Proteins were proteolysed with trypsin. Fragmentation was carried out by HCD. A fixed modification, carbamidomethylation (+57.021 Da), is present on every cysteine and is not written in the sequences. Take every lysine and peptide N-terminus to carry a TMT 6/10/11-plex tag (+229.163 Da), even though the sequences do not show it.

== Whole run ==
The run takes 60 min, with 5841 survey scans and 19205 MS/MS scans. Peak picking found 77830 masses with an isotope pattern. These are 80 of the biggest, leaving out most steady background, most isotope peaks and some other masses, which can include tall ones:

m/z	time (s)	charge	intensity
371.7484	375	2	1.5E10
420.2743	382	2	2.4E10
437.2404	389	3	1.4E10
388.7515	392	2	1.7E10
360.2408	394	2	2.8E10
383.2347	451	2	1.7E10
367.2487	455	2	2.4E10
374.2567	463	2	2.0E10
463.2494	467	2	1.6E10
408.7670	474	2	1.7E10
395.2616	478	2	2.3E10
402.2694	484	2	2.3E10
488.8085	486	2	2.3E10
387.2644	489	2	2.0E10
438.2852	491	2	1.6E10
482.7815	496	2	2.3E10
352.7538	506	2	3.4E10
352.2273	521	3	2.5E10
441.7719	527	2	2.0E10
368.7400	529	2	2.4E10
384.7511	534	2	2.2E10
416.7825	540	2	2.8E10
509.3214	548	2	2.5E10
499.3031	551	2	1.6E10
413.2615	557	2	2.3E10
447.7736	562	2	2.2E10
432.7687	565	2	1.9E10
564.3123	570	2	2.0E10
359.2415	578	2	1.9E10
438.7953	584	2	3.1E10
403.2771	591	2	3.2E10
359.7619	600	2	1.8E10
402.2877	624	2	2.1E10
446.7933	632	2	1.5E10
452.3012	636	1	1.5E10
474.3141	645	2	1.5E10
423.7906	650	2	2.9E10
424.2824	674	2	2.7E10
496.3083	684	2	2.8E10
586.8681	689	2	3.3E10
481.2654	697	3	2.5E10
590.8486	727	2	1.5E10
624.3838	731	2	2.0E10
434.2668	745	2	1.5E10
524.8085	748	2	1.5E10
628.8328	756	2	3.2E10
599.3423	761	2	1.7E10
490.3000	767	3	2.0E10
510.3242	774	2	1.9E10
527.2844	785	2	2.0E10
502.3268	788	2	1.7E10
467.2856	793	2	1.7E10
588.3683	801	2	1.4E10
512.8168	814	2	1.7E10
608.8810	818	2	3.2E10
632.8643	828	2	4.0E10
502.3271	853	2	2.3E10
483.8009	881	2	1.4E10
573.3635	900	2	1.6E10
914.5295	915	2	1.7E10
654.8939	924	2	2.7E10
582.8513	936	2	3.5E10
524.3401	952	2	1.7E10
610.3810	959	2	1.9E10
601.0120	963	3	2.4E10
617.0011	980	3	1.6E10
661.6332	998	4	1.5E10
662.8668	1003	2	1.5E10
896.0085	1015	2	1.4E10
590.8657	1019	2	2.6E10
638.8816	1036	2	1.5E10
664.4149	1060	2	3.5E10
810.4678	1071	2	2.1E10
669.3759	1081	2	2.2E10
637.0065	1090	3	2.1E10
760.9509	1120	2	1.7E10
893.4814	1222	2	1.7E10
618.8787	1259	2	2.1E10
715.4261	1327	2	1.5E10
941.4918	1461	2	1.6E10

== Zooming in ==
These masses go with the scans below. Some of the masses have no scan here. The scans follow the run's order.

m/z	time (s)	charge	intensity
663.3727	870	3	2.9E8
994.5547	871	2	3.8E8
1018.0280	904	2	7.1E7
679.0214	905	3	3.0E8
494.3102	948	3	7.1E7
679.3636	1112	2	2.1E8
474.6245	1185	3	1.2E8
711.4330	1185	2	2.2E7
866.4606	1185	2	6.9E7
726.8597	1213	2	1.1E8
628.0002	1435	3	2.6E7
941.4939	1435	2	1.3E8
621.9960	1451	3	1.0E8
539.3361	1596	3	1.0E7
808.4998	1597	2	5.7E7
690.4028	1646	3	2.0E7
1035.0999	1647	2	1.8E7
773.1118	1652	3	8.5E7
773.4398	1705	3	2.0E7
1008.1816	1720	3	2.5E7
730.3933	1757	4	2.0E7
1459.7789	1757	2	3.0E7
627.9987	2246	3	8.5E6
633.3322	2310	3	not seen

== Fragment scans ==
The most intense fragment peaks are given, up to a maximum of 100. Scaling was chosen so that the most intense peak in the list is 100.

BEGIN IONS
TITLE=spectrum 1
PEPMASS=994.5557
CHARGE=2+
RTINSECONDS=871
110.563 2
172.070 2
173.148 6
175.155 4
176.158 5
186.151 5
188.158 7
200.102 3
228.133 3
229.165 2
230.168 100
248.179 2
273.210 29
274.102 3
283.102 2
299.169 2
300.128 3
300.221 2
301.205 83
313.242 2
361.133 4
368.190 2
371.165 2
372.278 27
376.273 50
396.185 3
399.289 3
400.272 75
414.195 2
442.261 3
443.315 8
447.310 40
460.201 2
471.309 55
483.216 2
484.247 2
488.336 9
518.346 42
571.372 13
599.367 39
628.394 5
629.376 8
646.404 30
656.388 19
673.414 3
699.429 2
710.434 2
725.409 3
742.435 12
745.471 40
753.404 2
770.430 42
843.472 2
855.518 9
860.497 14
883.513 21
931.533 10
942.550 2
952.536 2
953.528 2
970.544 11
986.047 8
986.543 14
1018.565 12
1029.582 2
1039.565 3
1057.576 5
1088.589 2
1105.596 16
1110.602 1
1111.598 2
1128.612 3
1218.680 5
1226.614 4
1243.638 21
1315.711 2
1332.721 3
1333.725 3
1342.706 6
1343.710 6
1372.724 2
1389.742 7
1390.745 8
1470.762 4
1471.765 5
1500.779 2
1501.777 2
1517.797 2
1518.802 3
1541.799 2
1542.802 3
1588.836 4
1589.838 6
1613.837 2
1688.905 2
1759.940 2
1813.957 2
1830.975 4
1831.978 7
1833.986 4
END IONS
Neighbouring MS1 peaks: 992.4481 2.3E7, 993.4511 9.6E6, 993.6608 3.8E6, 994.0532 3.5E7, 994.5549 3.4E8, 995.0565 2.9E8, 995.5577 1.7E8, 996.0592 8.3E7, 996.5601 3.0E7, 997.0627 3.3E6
What each peak is: 376.27 [y1], 447.31 [y2], 518.35 [y3], 646.40 [y4], 745.47 [y5], 860.50 [y6], 931.53 [y7], 1018.57 [y8], 1105.60 [y9], 1218.68 [y10], 1332.72 [y11], 1389.74 [y12], 1517.80 [y13], 1588.84 [y14], 301.21 [b1], 400.27 [b2], 471.31 [b3], 599.37 [b4], 656.39 [b5], 770.43 [b6], 883.51 [b7], 970.54 [b8], 1057.58 [b9], 1128.61 [b10], 1243.64 [b11], 1342.71 [b12], 1470.76 [b13], 1541.80 [b14], 628.39 [y4-H2O], 629.38 [y4-NH3], 843.47 [y6-NH3], 1372.72 [y12-NH3], 1500.78 [y13-NH3], 753.40 [b6-NH3], 952.54 [b8-H2O], 1039.57 [b9-H2O], 1110.60 [b10-H2O], 1226.61 [b11-NH3], 273.21 [a1], 372.28 [a2], 443.32 [a3], 571.37 [a4], 742.44 [a6], 855.52 [a7], 942.55 [a8], 1029.58 [a9], 986.05 [precursor-NH3++], 172.07 [internal GN], 200.10 [internal AQ], 228.13 [internal NL], 274.10 [internal SAD], 299.17 [internal VAQ], 300.13 [internal QGN], 361.13 [internal SSAD], 371.17 [internal AQGN], 414.20 [internal ADVQ], 230.17 [tag ion], 986.54 [precursor-NH3++ 13C], 1111.60 [b10-H2O 13C], 1333.73 [y11 13C], 1343.71 [b12 13C], 1390.75 [y12 13C], 1471.77 [b13 13C], 1501.78 [y13-NH3 13C], 1518.80 [y13 13C], 1542.80 [b14 13C], 1589.84 [y14 13C]
Hits:
1) AVAQGNLSSADVQAAK, probability 0.99

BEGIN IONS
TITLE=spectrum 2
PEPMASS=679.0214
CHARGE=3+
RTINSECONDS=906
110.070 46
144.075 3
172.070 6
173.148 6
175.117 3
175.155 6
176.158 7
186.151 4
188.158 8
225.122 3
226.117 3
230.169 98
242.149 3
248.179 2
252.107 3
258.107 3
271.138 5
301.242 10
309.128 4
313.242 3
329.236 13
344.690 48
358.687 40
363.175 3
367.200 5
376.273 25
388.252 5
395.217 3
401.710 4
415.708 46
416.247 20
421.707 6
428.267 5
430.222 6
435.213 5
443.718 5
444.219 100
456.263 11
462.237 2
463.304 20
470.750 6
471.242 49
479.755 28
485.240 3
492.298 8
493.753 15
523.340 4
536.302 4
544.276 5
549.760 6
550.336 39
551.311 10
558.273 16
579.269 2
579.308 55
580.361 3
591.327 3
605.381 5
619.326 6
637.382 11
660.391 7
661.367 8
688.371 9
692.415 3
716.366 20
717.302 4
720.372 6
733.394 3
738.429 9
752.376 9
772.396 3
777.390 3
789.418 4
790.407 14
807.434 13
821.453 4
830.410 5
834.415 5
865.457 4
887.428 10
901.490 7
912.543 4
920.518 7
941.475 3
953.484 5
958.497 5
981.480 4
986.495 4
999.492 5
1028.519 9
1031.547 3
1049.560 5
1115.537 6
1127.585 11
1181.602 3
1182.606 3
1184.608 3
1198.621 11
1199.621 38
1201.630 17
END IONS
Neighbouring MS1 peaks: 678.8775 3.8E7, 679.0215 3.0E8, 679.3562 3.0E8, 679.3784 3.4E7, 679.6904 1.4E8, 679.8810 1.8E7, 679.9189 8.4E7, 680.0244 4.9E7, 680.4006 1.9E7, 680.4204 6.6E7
What each peak is: 376.27 [y1], 463.30 [y2], 550.34 [y3], 807.43 [y5], 920.52 [y6], 1049.56 [y7], 416.25 [b1], 579.31 [b2], 716.37 [b3], 358.69 [b3++], 830.41 [b4], 415.71 [b4++], 887.43 [b5], 444.22 [b5++], 986.50 [b6], 493.75 [b6++], 1115.54 [b7], 558.27 [b7++], 661.37 [y4-H2O], 789.42 [y5-H2O], 790.41 [y5-NH3], 395.22 [y5-H2O++], 1031.55 [y7-H2O], 720.37 [y11-NH3++], 435.21 [b5-H2O++], 485.24 [b6-NH3++], 549.76 [b7-NH3++], 388.25 [a1], 551.31 [a2], 688.37 [a3], 958.50 [a6], 144.08 [internal NG-CO], 172.07 [internal NG], 242.15 [internal LQ], 252.11 [internal HN], 258.11 [internal QE], 271.14 [internal NGV], 309.13 [internal HNG], 110.07 [immonium H], 230.17 [tag ion]
Hits:
1) WYHNGVELQESSK, probability 0.99

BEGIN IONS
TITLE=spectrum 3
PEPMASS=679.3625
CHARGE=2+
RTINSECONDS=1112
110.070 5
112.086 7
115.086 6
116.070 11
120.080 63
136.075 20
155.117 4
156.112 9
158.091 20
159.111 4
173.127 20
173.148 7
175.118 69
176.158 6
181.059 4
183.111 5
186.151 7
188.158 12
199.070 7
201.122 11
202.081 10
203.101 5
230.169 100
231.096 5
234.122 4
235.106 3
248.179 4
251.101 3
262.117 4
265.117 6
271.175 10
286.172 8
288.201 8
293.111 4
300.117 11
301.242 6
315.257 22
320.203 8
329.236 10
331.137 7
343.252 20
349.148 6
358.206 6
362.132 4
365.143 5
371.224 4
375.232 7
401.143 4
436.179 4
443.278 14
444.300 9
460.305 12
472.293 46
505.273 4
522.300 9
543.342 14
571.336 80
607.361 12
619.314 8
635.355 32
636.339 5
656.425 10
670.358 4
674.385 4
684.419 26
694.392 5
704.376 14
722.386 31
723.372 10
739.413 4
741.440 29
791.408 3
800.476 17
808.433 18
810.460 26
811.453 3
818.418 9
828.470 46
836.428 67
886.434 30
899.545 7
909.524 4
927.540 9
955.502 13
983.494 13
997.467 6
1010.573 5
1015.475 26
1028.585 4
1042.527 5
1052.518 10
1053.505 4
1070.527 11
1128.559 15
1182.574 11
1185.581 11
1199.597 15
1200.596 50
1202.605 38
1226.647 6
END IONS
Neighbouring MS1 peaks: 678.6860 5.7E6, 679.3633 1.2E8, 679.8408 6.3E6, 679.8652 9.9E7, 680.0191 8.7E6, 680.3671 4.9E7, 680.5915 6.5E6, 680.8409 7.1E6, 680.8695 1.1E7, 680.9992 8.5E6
What each peak is: 175.12 [y1], 288.20 [y2], 375.23 [y3], 522.30 [y4], 636.34 [y5], 723.37 [y6], 886.43 [y7], 1015.48 [y8], 343.25 [b1], 472.29 [b2], 635.36 [b3], 722.39 [b4], 836.43 [b5], 983.49 [b6], 1070.53 [b7], 158.09 [y1-NH3], 271.18 [y2-NH3], 358.21 [y3-NH3], 505.27 [y4-NH3], 619.31 [y5-NH3], 997.47 [y8-H2O], 704.38 [b4-H2O], 818.42 [b5-H2O], 1052.52 [b7-H2O], 1053.51 [b7-NH3], 315.26 [a1], 444.30 [a2], 607.36 [a3], 694.39 [a4], 808.43 [a5], 955.50 [a6], 1042.53 [a7], 670.36 [precursor-H2O++], 173.13 [internal SI-CO], 183.11 [internal SI-H2O], 201.12 [internal SI], 202.08 [internal SN], 234.12 [internal NF-CO], 235.11 [internal FS], 251.10 [internal YS], 262.12 [internal NF], 265.12 [internal EY-CO], 293.11 [internal EY], 331.14 [internal SNF-H2O], 349.15 [internal SNF], 365.14 [internal YSN], 436.18 [internal SNFS], 112.09 [immonium R-NH3], 120.08 [immonium F], 136.08 [immonium Y], 230.17 [tag ion]
Hits:
1) LEYSNFSIR, probability 0.99

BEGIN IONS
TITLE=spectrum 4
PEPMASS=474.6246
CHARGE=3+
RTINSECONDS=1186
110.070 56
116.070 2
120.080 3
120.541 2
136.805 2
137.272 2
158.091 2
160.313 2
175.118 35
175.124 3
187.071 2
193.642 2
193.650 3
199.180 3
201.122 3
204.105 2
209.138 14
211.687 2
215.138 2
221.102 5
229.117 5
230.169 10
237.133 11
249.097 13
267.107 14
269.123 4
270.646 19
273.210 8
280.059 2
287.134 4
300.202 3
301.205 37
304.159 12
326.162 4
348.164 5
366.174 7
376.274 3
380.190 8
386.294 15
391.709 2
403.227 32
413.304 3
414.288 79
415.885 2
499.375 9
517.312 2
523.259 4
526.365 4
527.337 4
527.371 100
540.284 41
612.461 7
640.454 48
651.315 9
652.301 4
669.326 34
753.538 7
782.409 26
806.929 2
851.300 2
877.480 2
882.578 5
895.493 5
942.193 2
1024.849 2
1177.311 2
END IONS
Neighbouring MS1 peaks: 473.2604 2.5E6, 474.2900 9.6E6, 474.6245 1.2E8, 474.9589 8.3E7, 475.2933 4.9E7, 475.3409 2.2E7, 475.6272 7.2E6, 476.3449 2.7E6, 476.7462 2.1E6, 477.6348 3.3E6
What each peak is: 175.12 [y1], 304.16 [y2], 403.23 [y3], 540.28 [y4], 270.65 [y4++], 669.33 [y5], 782.41 [y6], 391.71 [y6++], 895.49 [y7], 301.21 [b1], 414.29 [b2], 527.37 [b3], 640.45 [b4], 753.54 [b5], 882.58 [b6], 158.09 [y1-NH3], 287.13 [y2-NH3], 523.26 [y4-NH3], 651.32 [y5-H2O], 652.30 [y5-NH3], 326.16 [y5-H2O++], 877.48 [y7-H2O], 273.21 [a1], 386.29 [a2], 499.38 [a3], 612.46 [a4], 201.12 [internal VE-CO], 209.14 [internal HV-CO], 229.12 [internal VE], 237.13 [internal HV], 249.10 [internal EH-H2O], 267.11 [internal EH], 348.16 [internal EHV-H2O], 366.17 [internal EHV], 380.19 [internal LEH], 110.07 [immonium H], 230.17 [tag ion]
Hits:
1) AILLLEHVER, probability 0.99

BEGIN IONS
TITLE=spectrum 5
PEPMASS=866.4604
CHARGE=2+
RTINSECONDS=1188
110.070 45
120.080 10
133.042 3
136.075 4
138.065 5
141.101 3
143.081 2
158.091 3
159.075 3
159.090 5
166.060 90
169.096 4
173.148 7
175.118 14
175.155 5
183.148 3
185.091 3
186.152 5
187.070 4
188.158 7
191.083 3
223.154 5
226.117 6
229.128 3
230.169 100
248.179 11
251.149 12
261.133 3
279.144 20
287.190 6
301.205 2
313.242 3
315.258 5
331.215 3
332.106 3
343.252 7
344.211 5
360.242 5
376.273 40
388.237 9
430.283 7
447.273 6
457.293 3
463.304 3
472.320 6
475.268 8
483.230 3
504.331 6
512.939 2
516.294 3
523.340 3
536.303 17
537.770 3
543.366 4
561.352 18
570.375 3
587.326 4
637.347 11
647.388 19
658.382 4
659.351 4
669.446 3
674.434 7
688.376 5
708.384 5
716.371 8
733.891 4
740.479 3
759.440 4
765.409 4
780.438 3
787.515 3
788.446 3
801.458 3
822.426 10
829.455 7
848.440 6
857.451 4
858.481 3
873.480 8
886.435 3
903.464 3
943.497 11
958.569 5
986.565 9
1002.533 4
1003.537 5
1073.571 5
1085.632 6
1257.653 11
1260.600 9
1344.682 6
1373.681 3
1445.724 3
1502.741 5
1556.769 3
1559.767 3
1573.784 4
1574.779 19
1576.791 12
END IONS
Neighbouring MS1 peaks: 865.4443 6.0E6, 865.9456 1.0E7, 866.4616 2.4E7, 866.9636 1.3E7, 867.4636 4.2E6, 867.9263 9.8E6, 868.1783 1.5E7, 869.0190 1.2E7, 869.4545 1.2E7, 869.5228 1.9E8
What each peak is: 175.12 [y1], 472.32 [y4], 658.38 [y6], 903.46 [y8], 1073.57 [y10], 1257.65 [y12], 1344.68 [y13], 1445.72 [y14], 287.19 [b1], 388.24 [b2], 475.27 [b3], 659.35 [b5], 716.37 [b6], 829.46 [b7], 943.50 [b8], 1260.60 [b11], 1373.68 [b12], 158.09 [y1-NH3], 229.13 [y2-NH3], 886.44 [y8-NH3], 360.24 [a2], 447.27 [a3], 688.38 [a6], 801.46 [a7], 857.45 [precursor-H2O++], 230.17 [tag ion]
Hits:
1) GTSPSGLNMGELIAR, probability 0.99

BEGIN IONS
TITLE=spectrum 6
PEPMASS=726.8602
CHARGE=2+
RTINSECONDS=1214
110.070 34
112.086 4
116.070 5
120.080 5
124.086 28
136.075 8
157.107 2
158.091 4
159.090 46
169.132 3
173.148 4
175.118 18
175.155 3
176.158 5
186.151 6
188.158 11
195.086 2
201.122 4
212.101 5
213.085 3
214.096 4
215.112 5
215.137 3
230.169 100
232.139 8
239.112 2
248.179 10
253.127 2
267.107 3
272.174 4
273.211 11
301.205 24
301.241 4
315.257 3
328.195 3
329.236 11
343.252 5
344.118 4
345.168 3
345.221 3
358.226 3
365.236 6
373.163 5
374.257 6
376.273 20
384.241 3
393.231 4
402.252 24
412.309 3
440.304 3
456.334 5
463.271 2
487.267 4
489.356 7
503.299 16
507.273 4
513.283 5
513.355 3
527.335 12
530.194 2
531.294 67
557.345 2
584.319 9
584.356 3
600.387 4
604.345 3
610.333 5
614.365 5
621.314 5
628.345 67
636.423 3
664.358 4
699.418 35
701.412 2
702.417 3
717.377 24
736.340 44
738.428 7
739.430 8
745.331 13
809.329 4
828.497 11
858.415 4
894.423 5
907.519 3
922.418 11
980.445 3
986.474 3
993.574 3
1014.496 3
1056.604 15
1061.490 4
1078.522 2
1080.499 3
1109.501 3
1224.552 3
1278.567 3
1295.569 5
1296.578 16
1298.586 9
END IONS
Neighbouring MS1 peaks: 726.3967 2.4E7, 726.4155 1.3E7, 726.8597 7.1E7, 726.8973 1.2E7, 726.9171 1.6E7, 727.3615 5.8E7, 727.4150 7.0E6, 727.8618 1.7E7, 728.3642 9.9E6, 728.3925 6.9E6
What each peak is: 175.12 [y1], 232.14 [y2], 345.22 [y3], 717.38 [y5], 393.23 [b1], 507.27 [b2], 621.31 [b3], 736.34 [b4], 922.42 [b5], 157.11 [y1-H2O], 158.09 [y1-NH3], 215.11 [y2-NH3], 328.20 [y3-NH3], 365.24 [a1], 894.42 [a5], 344.12 [internal NND], 530.19 [internal NNDW], 112.09 [immonium R-NH3], 136.08 [immonium Y], 159.09 [immonium W], 230.17 [tag ion]
Hits:
1) YNNDWWIGR, probability 0.99

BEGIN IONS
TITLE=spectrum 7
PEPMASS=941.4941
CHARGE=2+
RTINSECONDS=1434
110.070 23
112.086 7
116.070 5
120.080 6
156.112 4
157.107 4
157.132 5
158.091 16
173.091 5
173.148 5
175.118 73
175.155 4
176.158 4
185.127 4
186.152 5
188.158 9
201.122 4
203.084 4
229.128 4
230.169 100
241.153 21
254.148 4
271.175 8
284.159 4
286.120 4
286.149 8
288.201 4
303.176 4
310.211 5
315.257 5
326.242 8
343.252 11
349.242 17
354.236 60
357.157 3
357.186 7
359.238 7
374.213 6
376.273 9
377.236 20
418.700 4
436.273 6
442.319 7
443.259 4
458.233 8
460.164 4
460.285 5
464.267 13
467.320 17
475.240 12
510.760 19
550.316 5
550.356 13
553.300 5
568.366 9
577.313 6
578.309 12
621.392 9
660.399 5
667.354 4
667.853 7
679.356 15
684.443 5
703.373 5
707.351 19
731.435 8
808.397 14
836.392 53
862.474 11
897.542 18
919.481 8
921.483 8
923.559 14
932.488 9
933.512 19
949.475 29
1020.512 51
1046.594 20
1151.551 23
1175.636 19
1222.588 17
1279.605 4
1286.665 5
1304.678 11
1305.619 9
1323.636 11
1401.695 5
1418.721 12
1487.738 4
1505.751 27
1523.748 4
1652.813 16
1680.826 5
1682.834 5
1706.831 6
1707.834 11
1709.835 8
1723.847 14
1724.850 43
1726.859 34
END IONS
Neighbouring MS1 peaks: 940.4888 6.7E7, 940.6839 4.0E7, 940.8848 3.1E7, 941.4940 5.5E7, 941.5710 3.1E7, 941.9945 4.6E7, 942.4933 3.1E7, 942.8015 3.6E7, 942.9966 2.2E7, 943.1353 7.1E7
What each peak is: 175.12 [y1], 288.20 [y2], 359.24 [y3], 460.29 [y4], 660.40 [y6], 731.44 [y7], 862.47 [y8], 933.51 [y9], 1046.59 [y10], 1175.64 [y11], 1304.68 [y12], 1418.72 [y13], 1505.75 [y14], 377.24 [b1], 464.27 [b2], 578.31 [b3], 707.35 [b4], 836.39 [b5], 949.48 [b6], 1020.51 [b7], 1151.55 [b8], 1222.59 [b9], 1323.64 [b10], 1523.75 [b12], 157.11 [y1-H2O], 158.09 [y1-NH3], 271.18 [y2-NH3], 443.26 [y4-NH3], 1286.67 [y12-H2O], 1401.70 [y13-NH3], 1487.74 [y14-H2O], 1305.62 [b10-H2O], 349.24 [a1], 436.27 [a2], 550.32 [a3], 679.36 [a4], 808.40 [a5], 921.48 [a6], 932.49 [precursor-H2O++], 157.13 [internal IA-CO], 173.09 [internal AT], 185.13 [internal IA], 201.12 [internal TV], 203.08 [internal AM], 460.16 [internal SNEE], 112.09 [immonium R-NH3], 120.08 [immonium F], 230.17 [tag ion]
Hits:
1) FSNEEIAMATVTALR, probability 0.99

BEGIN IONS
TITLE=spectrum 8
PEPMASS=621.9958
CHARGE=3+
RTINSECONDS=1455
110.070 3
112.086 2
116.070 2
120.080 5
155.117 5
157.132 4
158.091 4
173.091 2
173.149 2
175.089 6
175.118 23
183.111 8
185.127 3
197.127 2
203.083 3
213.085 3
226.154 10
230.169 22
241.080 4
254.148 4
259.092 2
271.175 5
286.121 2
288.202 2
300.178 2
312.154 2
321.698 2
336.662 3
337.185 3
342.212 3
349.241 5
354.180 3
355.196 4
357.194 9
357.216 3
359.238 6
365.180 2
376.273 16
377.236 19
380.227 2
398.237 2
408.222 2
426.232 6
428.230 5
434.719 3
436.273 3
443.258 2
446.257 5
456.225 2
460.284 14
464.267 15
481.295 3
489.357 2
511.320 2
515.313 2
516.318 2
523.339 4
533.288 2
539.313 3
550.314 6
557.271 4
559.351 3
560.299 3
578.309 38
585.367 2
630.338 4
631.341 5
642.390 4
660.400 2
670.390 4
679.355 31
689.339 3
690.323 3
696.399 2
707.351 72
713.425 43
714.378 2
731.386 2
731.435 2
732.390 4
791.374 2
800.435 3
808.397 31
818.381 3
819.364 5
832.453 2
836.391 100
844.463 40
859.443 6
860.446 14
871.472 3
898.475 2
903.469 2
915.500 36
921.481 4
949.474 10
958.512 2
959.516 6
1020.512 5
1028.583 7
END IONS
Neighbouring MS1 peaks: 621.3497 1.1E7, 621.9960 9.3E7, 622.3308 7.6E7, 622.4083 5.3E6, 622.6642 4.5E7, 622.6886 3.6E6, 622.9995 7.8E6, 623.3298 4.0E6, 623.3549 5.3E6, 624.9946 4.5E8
What each peak is: no ion series assigned
Hits: no peptide assigned

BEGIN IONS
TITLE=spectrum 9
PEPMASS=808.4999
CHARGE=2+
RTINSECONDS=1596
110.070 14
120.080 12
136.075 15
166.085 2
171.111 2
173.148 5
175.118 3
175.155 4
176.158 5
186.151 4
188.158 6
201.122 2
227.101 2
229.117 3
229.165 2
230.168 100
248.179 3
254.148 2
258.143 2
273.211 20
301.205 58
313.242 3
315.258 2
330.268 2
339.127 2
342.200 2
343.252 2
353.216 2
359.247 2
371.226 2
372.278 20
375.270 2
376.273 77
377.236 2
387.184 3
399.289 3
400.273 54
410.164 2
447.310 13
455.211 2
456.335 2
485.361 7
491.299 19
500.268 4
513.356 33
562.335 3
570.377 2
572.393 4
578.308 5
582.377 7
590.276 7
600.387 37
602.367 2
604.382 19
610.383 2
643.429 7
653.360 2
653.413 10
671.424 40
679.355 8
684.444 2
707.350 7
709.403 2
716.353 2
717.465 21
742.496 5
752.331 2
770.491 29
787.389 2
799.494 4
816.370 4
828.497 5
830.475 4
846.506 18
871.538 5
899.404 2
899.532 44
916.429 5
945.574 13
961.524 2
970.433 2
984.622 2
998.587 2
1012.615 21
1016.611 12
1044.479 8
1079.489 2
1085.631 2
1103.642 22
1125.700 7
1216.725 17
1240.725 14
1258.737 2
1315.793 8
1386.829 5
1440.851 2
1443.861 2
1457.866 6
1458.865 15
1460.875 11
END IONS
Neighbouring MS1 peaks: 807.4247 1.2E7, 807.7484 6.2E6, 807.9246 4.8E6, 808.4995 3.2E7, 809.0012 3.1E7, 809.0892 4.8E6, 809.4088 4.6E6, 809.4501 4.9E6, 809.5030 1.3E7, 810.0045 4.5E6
What each peak is: 376.27 [y1], 491.30 [y2], 604.38 [y3], 717.47 [y4], 846.51 [y5], 945.57 [y6], 1016.61 [y7], 1103.64 [y8], 1216.73 [y9], 1315.79 [y10], 301.21 [b1], 400.27 [b2], 513.36 [b3], 600.39 [b4], 671.42 [b5], 770.49 [b6], 899.53 [b7], 1012.62 [b8], 1125.70 [b9], 1240.73 [b10], 359.25 [y1-NH3], 828.50 [y5-H2O], 1085.63 [y8-H2O], 582.38 [b4-H2O], 653.41 [b5-H2O], 273.21 [a1], 372.28 [a2], 485.36 [a3], 572.39 [a4], 643.43 [a5], 742.50 [a6], 871.54 [a7], 984.62 [a8], 799.49 [precursor-H2O++], 171.11 [internal AV], 201.12 [internal LS], 229.12 [internal VE], 258.14 [internal SAV], 342.20 [internal VEL], 371.23 [internal VLSA], 387.18 [internal SAVE], 230.17 [tag ion]
Hits:
1) AVLSAVELLDK, probability 0.99

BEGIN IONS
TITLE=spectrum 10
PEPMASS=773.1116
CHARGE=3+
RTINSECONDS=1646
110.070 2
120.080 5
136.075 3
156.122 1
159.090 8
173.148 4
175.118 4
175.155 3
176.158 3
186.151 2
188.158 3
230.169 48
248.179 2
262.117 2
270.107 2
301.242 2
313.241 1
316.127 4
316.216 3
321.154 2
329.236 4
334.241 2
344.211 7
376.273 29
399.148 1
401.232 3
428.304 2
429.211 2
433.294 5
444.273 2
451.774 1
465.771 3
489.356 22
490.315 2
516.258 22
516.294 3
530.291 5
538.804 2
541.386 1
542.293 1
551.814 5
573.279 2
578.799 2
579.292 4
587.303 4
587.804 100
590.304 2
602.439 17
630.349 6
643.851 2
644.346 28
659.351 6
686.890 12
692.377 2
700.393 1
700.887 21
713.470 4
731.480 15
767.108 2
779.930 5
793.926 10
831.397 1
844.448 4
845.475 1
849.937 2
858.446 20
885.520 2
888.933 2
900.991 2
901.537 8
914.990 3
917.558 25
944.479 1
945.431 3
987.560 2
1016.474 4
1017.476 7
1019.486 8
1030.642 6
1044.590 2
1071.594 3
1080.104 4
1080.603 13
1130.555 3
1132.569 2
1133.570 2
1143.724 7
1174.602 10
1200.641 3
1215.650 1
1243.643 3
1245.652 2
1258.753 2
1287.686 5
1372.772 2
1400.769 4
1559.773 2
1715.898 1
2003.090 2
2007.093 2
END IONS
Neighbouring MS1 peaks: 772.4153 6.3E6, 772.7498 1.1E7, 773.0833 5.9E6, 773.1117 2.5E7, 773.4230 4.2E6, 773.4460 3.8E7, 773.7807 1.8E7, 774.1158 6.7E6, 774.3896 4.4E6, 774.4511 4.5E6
What each peak is: 376.27 [y1], 489.36 [y2], 602.44 [y3], 731.48 [y4], 917.56 [y5], 1030.64 [y6], 1143.72 [y7], 1258.75 [y8], 901.54 [y11++], 987.56 [y13++], 344.21 [b1], 401.23 [b2], 516.26 [b3], 573.28 [b4], 465.77 [b5++], 530.29 [b6++], 1174.60 [b7], 587.80 [b7++], 1287.69 [b8], 644.35 [b8++], 1400.77 [b9], 700.89 [b9++], 793.93 [b10++], 1715.90 [b11], 858.45 [b11++], 914.99 [b12++], 713.47 [y4-H2O], 578.80 [b7-H2O++], 579.29 [b7-NH3++], 692.38 [b9-NH3++], 849.94 [b11-NH3++], 316.22 [a1], 1372.77 [a9], 767.11 [precursor-H2O+++], 316.13 [internal WE], 429.21 [internal IWE], 542.29 [internal LIWE], 659.35 [internal DGKE], 159.09 [immonium W], 230.17 [tag ion]
Hits:
1) NGDGKEDLIWEILK, probability 0.99

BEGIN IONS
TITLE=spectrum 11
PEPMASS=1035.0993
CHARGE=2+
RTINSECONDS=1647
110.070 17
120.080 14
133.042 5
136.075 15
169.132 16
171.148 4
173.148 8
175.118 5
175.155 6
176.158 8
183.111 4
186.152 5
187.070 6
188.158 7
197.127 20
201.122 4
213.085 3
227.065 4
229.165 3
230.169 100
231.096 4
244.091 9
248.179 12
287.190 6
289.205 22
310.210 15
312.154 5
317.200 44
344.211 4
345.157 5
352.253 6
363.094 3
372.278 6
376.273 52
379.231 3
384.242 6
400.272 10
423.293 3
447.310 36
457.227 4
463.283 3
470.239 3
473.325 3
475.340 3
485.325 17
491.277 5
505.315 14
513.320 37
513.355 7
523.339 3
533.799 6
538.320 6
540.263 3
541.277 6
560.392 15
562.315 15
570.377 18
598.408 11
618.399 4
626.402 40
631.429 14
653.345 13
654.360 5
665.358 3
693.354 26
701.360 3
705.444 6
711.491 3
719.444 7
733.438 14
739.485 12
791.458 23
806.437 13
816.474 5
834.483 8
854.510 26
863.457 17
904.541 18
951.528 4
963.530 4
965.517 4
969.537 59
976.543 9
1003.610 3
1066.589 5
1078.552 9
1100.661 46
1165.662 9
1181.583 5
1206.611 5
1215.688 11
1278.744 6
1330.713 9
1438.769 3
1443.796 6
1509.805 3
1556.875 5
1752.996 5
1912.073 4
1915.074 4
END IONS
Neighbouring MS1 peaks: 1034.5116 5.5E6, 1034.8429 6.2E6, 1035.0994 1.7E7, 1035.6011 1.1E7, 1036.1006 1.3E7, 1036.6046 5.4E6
What each peak is: 376.27 [y1], 447.31 [y2], 560.39 [y3], 631.43 [y4], 791.46 [y5], 904.54 [y6], 1003.61 [y7], 1100.66 [y8], 1215.69 [y9], 1330.71 [y10], 1443.80 [y11], 1556.88 [y12], 1753.00 [y14], 317.20 [b1], 513.32 [b3], 626.40 [b4], 739.49 [b5], 854.51 [b6], 969.54 [b7], 1066.59 [b8], 1165.66 [b9], 1278.74 [b10], 1438.77 [b11], 1509.81 [b12], 951.53 [b7-H2O], 289.21 [a1], 485.33 [a3], 598.41 [a4], 711.49 [a5], 169.13 [internal PV-CO], 197.13 [internal PV], 213.09 [internal DP], 310.21 [internal PVL], 312.15 [internal DPV], 345.16 [internal LCA], 423.29 [internal PVLL], 457.23 [internal LLDD], 470.24 [internal PVLC], 538.32 [internal PVLLD], 541.28 [internal PVLCA], 653.35 [internal PVLLDD], 654.36 [internal PVLCAI], 133.04 [immonium C(cam)], 230.17 [tag ion]
Hits:
1) SPVLLDDPVLCAIAK, probability 0.99

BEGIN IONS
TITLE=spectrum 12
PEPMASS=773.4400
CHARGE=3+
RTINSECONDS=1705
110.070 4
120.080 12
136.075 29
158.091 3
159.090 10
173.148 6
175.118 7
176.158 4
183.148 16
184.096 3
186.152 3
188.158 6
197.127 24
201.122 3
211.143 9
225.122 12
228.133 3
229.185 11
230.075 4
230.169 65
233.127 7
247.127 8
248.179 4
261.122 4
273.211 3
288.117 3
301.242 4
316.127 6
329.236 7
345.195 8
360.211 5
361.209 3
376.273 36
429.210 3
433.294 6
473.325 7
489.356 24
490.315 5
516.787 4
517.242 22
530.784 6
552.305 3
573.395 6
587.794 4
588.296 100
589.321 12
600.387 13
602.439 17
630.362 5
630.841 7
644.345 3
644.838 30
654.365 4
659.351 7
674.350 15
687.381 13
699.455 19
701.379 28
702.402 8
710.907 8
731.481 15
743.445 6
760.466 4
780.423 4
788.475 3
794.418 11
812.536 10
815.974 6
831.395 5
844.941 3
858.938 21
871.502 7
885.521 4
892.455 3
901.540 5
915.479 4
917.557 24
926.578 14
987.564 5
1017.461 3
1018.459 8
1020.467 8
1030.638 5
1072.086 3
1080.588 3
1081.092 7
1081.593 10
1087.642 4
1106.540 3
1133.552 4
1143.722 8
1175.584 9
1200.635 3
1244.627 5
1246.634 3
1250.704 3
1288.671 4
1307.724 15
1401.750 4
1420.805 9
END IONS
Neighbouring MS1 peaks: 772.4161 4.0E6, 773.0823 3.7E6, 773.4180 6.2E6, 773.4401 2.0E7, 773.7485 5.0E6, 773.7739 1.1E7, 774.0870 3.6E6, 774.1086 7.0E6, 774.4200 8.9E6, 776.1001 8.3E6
Compared with scan 10, this peptide measures about 0.99 Da heavier. Shared peaks include scan 10's y2, y3, y4, y5, y6, y7, y11++ and y13++. Moved by the same mass, divided by the ion's charge: scan 10's b1 to 345.20, b3 to 517.24, b6++ to 530.78, b7 to 1175.58, b7++ to 588.30.
What each peak is: 376.27 [y1], 489.36 [y2], 602.44 [y3], 731.48 [y4], 917.56 [y5], 1030.64 [y6], 1143.72 [y7], 901.54 [y11++], 987.56 [y13++], 345.20 [b1], 517.24 [b3], 530.78 [b6++], 1175.58 [b7], 588.30 [b7++], 1288.67 [b8], 644.84 [b8++], 1401.75 [b9], 701.38 [b9++], 794.42 [b10++], 858.94 [b11++], 915.48 [b12++], 230.08 [internal GDG], 316.13 [internal WE], 429.21 [internal IWE], 659.35 [internal DGKE], 159.09 [immonium W], 230.17 [tag ion]
Hits:
1) N[Deamidated]GDGKEDLIWEILK, probability 0.99

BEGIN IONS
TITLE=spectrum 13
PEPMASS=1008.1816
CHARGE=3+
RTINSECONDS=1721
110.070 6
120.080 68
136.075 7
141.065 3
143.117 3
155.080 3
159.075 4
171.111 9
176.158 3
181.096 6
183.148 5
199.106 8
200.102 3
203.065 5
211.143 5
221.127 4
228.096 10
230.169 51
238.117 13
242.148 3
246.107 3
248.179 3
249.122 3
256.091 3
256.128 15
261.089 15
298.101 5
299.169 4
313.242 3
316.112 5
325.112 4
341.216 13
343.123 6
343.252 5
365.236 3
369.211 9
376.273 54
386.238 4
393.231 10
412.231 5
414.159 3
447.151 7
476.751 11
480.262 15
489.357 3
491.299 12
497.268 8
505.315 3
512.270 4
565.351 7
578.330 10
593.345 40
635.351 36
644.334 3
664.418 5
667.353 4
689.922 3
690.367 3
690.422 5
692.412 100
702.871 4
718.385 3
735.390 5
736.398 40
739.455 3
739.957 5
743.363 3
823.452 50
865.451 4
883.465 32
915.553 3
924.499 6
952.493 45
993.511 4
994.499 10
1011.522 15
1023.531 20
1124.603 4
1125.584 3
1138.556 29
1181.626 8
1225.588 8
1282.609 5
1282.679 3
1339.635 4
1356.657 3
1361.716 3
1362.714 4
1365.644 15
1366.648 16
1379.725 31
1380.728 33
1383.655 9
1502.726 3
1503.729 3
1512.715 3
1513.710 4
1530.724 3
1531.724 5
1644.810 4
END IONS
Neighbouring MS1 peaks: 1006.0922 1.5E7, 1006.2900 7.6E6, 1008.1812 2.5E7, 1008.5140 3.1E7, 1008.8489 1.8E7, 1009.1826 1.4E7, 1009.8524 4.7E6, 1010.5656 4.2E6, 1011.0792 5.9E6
What each peak is: 376.27 [y1], 491.30 [y2], 578.33 [y3], 635.35 [y4], 736.40 [y5], 883.47 [y6], 1011.52 [y7], 1124.60 [y8], 1181.63 [y9], 1282.68 [y10], 1379.73 [y11], 690.37 [y11++], 393.23 [b1], 480.26 [b2], 593.35 [b3], 692.41 [b4], 823.45 [b5], 952.49 [b6], 1023.53 [b7], 1138.56 [b8], 1225.59 [b9], 1282.61 [b10], 1383.66 [b11], 1530.72 [b12], 718.39 [y5-H2O], 865.45 [y6-H2O], 993.51 [y7-H2O], 994.50 [y7-NH3], 1361.72 [y11-H2O], 1365.64 [b11-H2O], 1512.72 [b12-H2O], 365.24 [a1], 565.35 [a3], 664.42 [a4], 924.50 [a6], 1502.73 [a12], 141.07 [internal GT-H2O], 143.12 [internal GL-CO], 159.08 [internal GT], 171.11 [internal GL], 181.10 [internal PT-H2O], 183.15 [internal LP-CO], 199.11 [internal PT], 203.07 [internal DS], 211.14 [internal LP], 221.13 [internal TF-CO], 228.10 [internal SGT-H2O], 238.12 [internal PTG-H2O], 242.15 [internal LQ], 246.11 [internal SGT], 249.12 [internal TF], 256.13 [internal PTG], 261.09 [internal ME], 298.10 [internal EAD-H2O], 299.17 [internal GLQ], 316.11 [internal EAD], 369.21 [internal LPTG], 447.15 [internal MEAD], 497.27 [internal PTGLQ], 644.33 [internal PTGLQF], 120.08 [immonium F], 136.08 [immonium Y], 230.17 [tag ion], 1362.71 [y11-H2O 13C], 1366.65 [b11-H2O 13C], 1380.73 [y11 13C], 1503.73 [a12 13C], 1513.71 [b12-H2O 13C], 1531.72 [b12 13C]
Hits:
1) YSLVMEADSGTFLPTGLQFTGSDK, probability 0.99

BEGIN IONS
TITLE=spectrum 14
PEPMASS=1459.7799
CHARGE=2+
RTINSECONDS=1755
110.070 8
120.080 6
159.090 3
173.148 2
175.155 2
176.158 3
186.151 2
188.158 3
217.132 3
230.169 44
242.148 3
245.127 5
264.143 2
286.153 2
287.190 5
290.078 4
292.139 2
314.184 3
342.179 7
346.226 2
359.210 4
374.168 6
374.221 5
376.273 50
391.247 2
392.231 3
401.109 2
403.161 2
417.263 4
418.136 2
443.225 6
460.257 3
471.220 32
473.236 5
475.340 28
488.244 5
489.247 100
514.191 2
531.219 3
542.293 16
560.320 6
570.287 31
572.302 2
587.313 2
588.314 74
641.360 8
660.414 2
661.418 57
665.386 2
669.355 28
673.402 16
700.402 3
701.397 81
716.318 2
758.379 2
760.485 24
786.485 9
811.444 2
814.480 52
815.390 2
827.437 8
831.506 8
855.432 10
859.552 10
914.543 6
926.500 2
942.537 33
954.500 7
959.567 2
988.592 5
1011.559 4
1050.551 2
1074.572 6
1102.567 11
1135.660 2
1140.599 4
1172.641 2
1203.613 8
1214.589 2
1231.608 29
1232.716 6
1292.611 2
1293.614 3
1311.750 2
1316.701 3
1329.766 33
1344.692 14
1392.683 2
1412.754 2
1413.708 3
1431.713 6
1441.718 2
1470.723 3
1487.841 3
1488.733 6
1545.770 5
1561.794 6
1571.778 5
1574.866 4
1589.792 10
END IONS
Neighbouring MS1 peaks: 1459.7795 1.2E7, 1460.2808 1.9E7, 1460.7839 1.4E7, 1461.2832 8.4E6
What each peak is: 376.27 [y1], 475.34 [y2], 661.42 [y3], 760.49 [y4], 859.55 [y5], 988.59 [y6], 1135.66 [y7], 1232.72 [y8], 1329.77 [y9], 1487.84 [y11], 1574.87 [y12], 287.19 [b1], 374.22 [b2], 489.25 [b3], 588.31 [b4], 701.40 [b5], 814.48 [b6], 942.54 [b7], 1102.57 [b8], 1231.61 [b9], 1344.69 [b10], 1431.71 [b11], 1488.73 [b12], 1589.79 [b13], 1311.75 [y9-H2O], 1214.59 [b9-NH3], 1413.71 [b11-H2O], 1470.72 [b12-H2O], 1571.78 [b13-H2O], 346.23 [a2], 560.32 [a4], 673.40 [a5], 786.49 [a6], 914.54 [a7], 1074.57 [a8], 1203.61 [a9], 1316.70 [a10], 1561.79 [a13], 217.13 [internal PF-CO], 242.15 [internal LQ], 245.13 [internal PF], 286.15 [internal VW], 290.08 [internal CE], 342.18 [internal PPF], 374.17 [internal PFE], 403.16 [internal CEI], 418.14 [internal QCE], 443.23 [internal TPPF], 471.22 [internal PPFE], 473.24 [internal PFEV], 531.22 [internal LQCE], 570.29 [internal PPFEV], 572.30 [internal PFEVV], 669.36 [internal PPFEVV], 758.38 [internal PFEVVW], 120.08 [immonium F], 159.09 [immonium W], 230.17 [tag ion]
Hits:
1) GSDVILQCEISGTPPFEVVWVK, probability 0.99

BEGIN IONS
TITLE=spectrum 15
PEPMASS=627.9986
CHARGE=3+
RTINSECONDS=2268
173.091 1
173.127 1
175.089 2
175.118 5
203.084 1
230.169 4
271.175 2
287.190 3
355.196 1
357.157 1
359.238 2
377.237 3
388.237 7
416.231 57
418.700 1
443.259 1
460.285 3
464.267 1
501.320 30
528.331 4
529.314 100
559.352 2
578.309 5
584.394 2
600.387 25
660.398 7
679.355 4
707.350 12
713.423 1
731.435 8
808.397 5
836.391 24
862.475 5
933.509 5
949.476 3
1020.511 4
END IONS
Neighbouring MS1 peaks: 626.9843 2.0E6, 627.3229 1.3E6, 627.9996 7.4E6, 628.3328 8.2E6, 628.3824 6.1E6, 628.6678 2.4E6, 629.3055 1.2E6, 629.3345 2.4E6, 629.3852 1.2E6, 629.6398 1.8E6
The same neutral mass as scan 7, in a different charge state, but 14 min later. The peaks in common include scan 7's b7, y1, y3, y4, y6, y7, y8 and y9.
What each peak is: 175.12 [y1], 359.24 [y3], 460.29 [y4], 559.35 [y5], 660.40 [y6], 731.44 [y7], 862.48 [y8], 933.51 [y9], 377.24 [b1], 464.27 [b2], 578.31 [b3], 707.35 [b4], 836.39 [b5], 949.48 [b6], 1020.51 [b7], 271.18 [y2-NH3], 443.26 [y4-NH3], 713.42 [y7-H2O], 679.36 [a4], 808.40 [a5], 230.17 [tag ion]
Hits:
1) FSNEEIAMATVTALR, probability 0.99

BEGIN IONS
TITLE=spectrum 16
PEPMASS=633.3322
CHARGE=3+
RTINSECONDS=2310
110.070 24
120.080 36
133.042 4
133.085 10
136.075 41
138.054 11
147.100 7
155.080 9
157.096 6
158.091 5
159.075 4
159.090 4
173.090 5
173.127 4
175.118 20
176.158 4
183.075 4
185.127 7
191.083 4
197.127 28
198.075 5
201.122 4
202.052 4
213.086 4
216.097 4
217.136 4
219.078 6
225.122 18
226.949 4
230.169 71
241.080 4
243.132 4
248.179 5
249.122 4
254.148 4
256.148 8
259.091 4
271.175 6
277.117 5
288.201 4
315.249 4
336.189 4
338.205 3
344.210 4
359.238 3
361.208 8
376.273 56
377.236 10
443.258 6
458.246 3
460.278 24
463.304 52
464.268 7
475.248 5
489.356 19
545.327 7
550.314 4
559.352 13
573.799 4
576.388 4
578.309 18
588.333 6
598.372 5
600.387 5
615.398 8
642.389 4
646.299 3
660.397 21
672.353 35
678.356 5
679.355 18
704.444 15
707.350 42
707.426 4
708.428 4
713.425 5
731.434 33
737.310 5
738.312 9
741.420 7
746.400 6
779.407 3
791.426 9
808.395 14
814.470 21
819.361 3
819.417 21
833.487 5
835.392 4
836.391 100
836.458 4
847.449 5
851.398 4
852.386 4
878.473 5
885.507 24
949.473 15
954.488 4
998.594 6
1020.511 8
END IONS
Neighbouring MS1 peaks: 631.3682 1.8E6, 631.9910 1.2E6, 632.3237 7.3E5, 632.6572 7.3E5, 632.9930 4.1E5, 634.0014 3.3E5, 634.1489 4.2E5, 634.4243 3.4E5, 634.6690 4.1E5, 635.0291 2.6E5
Relative to scan 15, the neutral mass is about 16.00 Da heavier. The peaks in common include that scan's b5, b6, b7, y1, y3, y5, y6 and y7. Moved by the same mass: that scan's y8 to 878.47.
What each peak is: 175.12 [y1], 288.20 [y2], 359.24 [y3], 559.35 [y5], 660.40 [y6], 731.43 [y7], 878.47 [y8], 377.24 [b1], 464.27 [b2], 578.31 [b3], 707.35 [b4], 836.39 [b5], 949.47 [b6], 1020.51 [b7], 158.09 [y1-NH3], 271.18 [y2-NH3], 443.26 [y4-NH3], 642.39 [y6-H2O], 713.43 [y7-H2O], 814.47 [y8-CH4SO], 885.51 [y9-CH4SO], 998.59 [y10-CH4SO], 819.36 [b5-NH3], 550.31 [a3], 679.36 [a4], 808.40 [a5], 120.08 [immonium F], 230.17 [tag ion]
Hits:
1) FSNEEIAM[Oxidation]ATVTALR, probability 0.99

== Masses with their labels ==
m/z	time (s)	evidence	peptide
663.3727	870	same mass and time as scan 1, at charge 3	AVAQGNLSSADVQAAK
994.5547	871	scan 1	AVAQGNLSSADVQAAK
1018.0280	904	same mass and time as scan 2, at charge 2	WYHNGVELQESSK
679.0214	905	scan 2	WYHNGVELQESSK
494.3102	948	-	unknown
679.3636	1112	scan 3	LEYSNFSIR
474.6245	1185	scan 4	AILLLEHVER
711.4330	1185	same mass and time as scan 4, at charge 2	AILLLEHVER
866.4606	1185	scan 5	GTSPSGLNMGELIAR
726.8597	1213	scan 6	YNNDWWIGR
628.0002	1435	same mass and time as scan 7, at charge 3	FSNEEIAMATVTALR
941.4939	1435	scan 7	FSNEEIAMATVTALR
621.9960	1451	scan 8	unknown
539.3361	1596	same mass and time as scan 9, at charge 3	AVLSAVELLDK
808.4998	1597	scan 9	AVLSAVELLDK
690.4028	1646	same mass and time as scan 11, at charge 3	SPVLLDDPVLCAIAK
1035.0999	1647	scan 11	SPVLLDDPVLCAIAK
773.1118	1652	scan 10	NGDGKEDLIWEILK
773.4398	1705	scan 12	N[Deamidated]GDGKEDLIWEILK
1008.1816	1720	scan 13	YSLVMEADSGTFLPTGLQFTGSDK
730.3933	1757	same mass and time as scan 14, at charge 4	GSDVILQCEISGTPPFEVVWVK
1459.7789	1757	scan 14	GSDVILQCEISGTPPFEVVWVK
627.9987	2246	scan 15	FSNEEIAMATVTALR
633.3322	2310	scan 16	FSNEEIAM[Oxidation]ATVTALR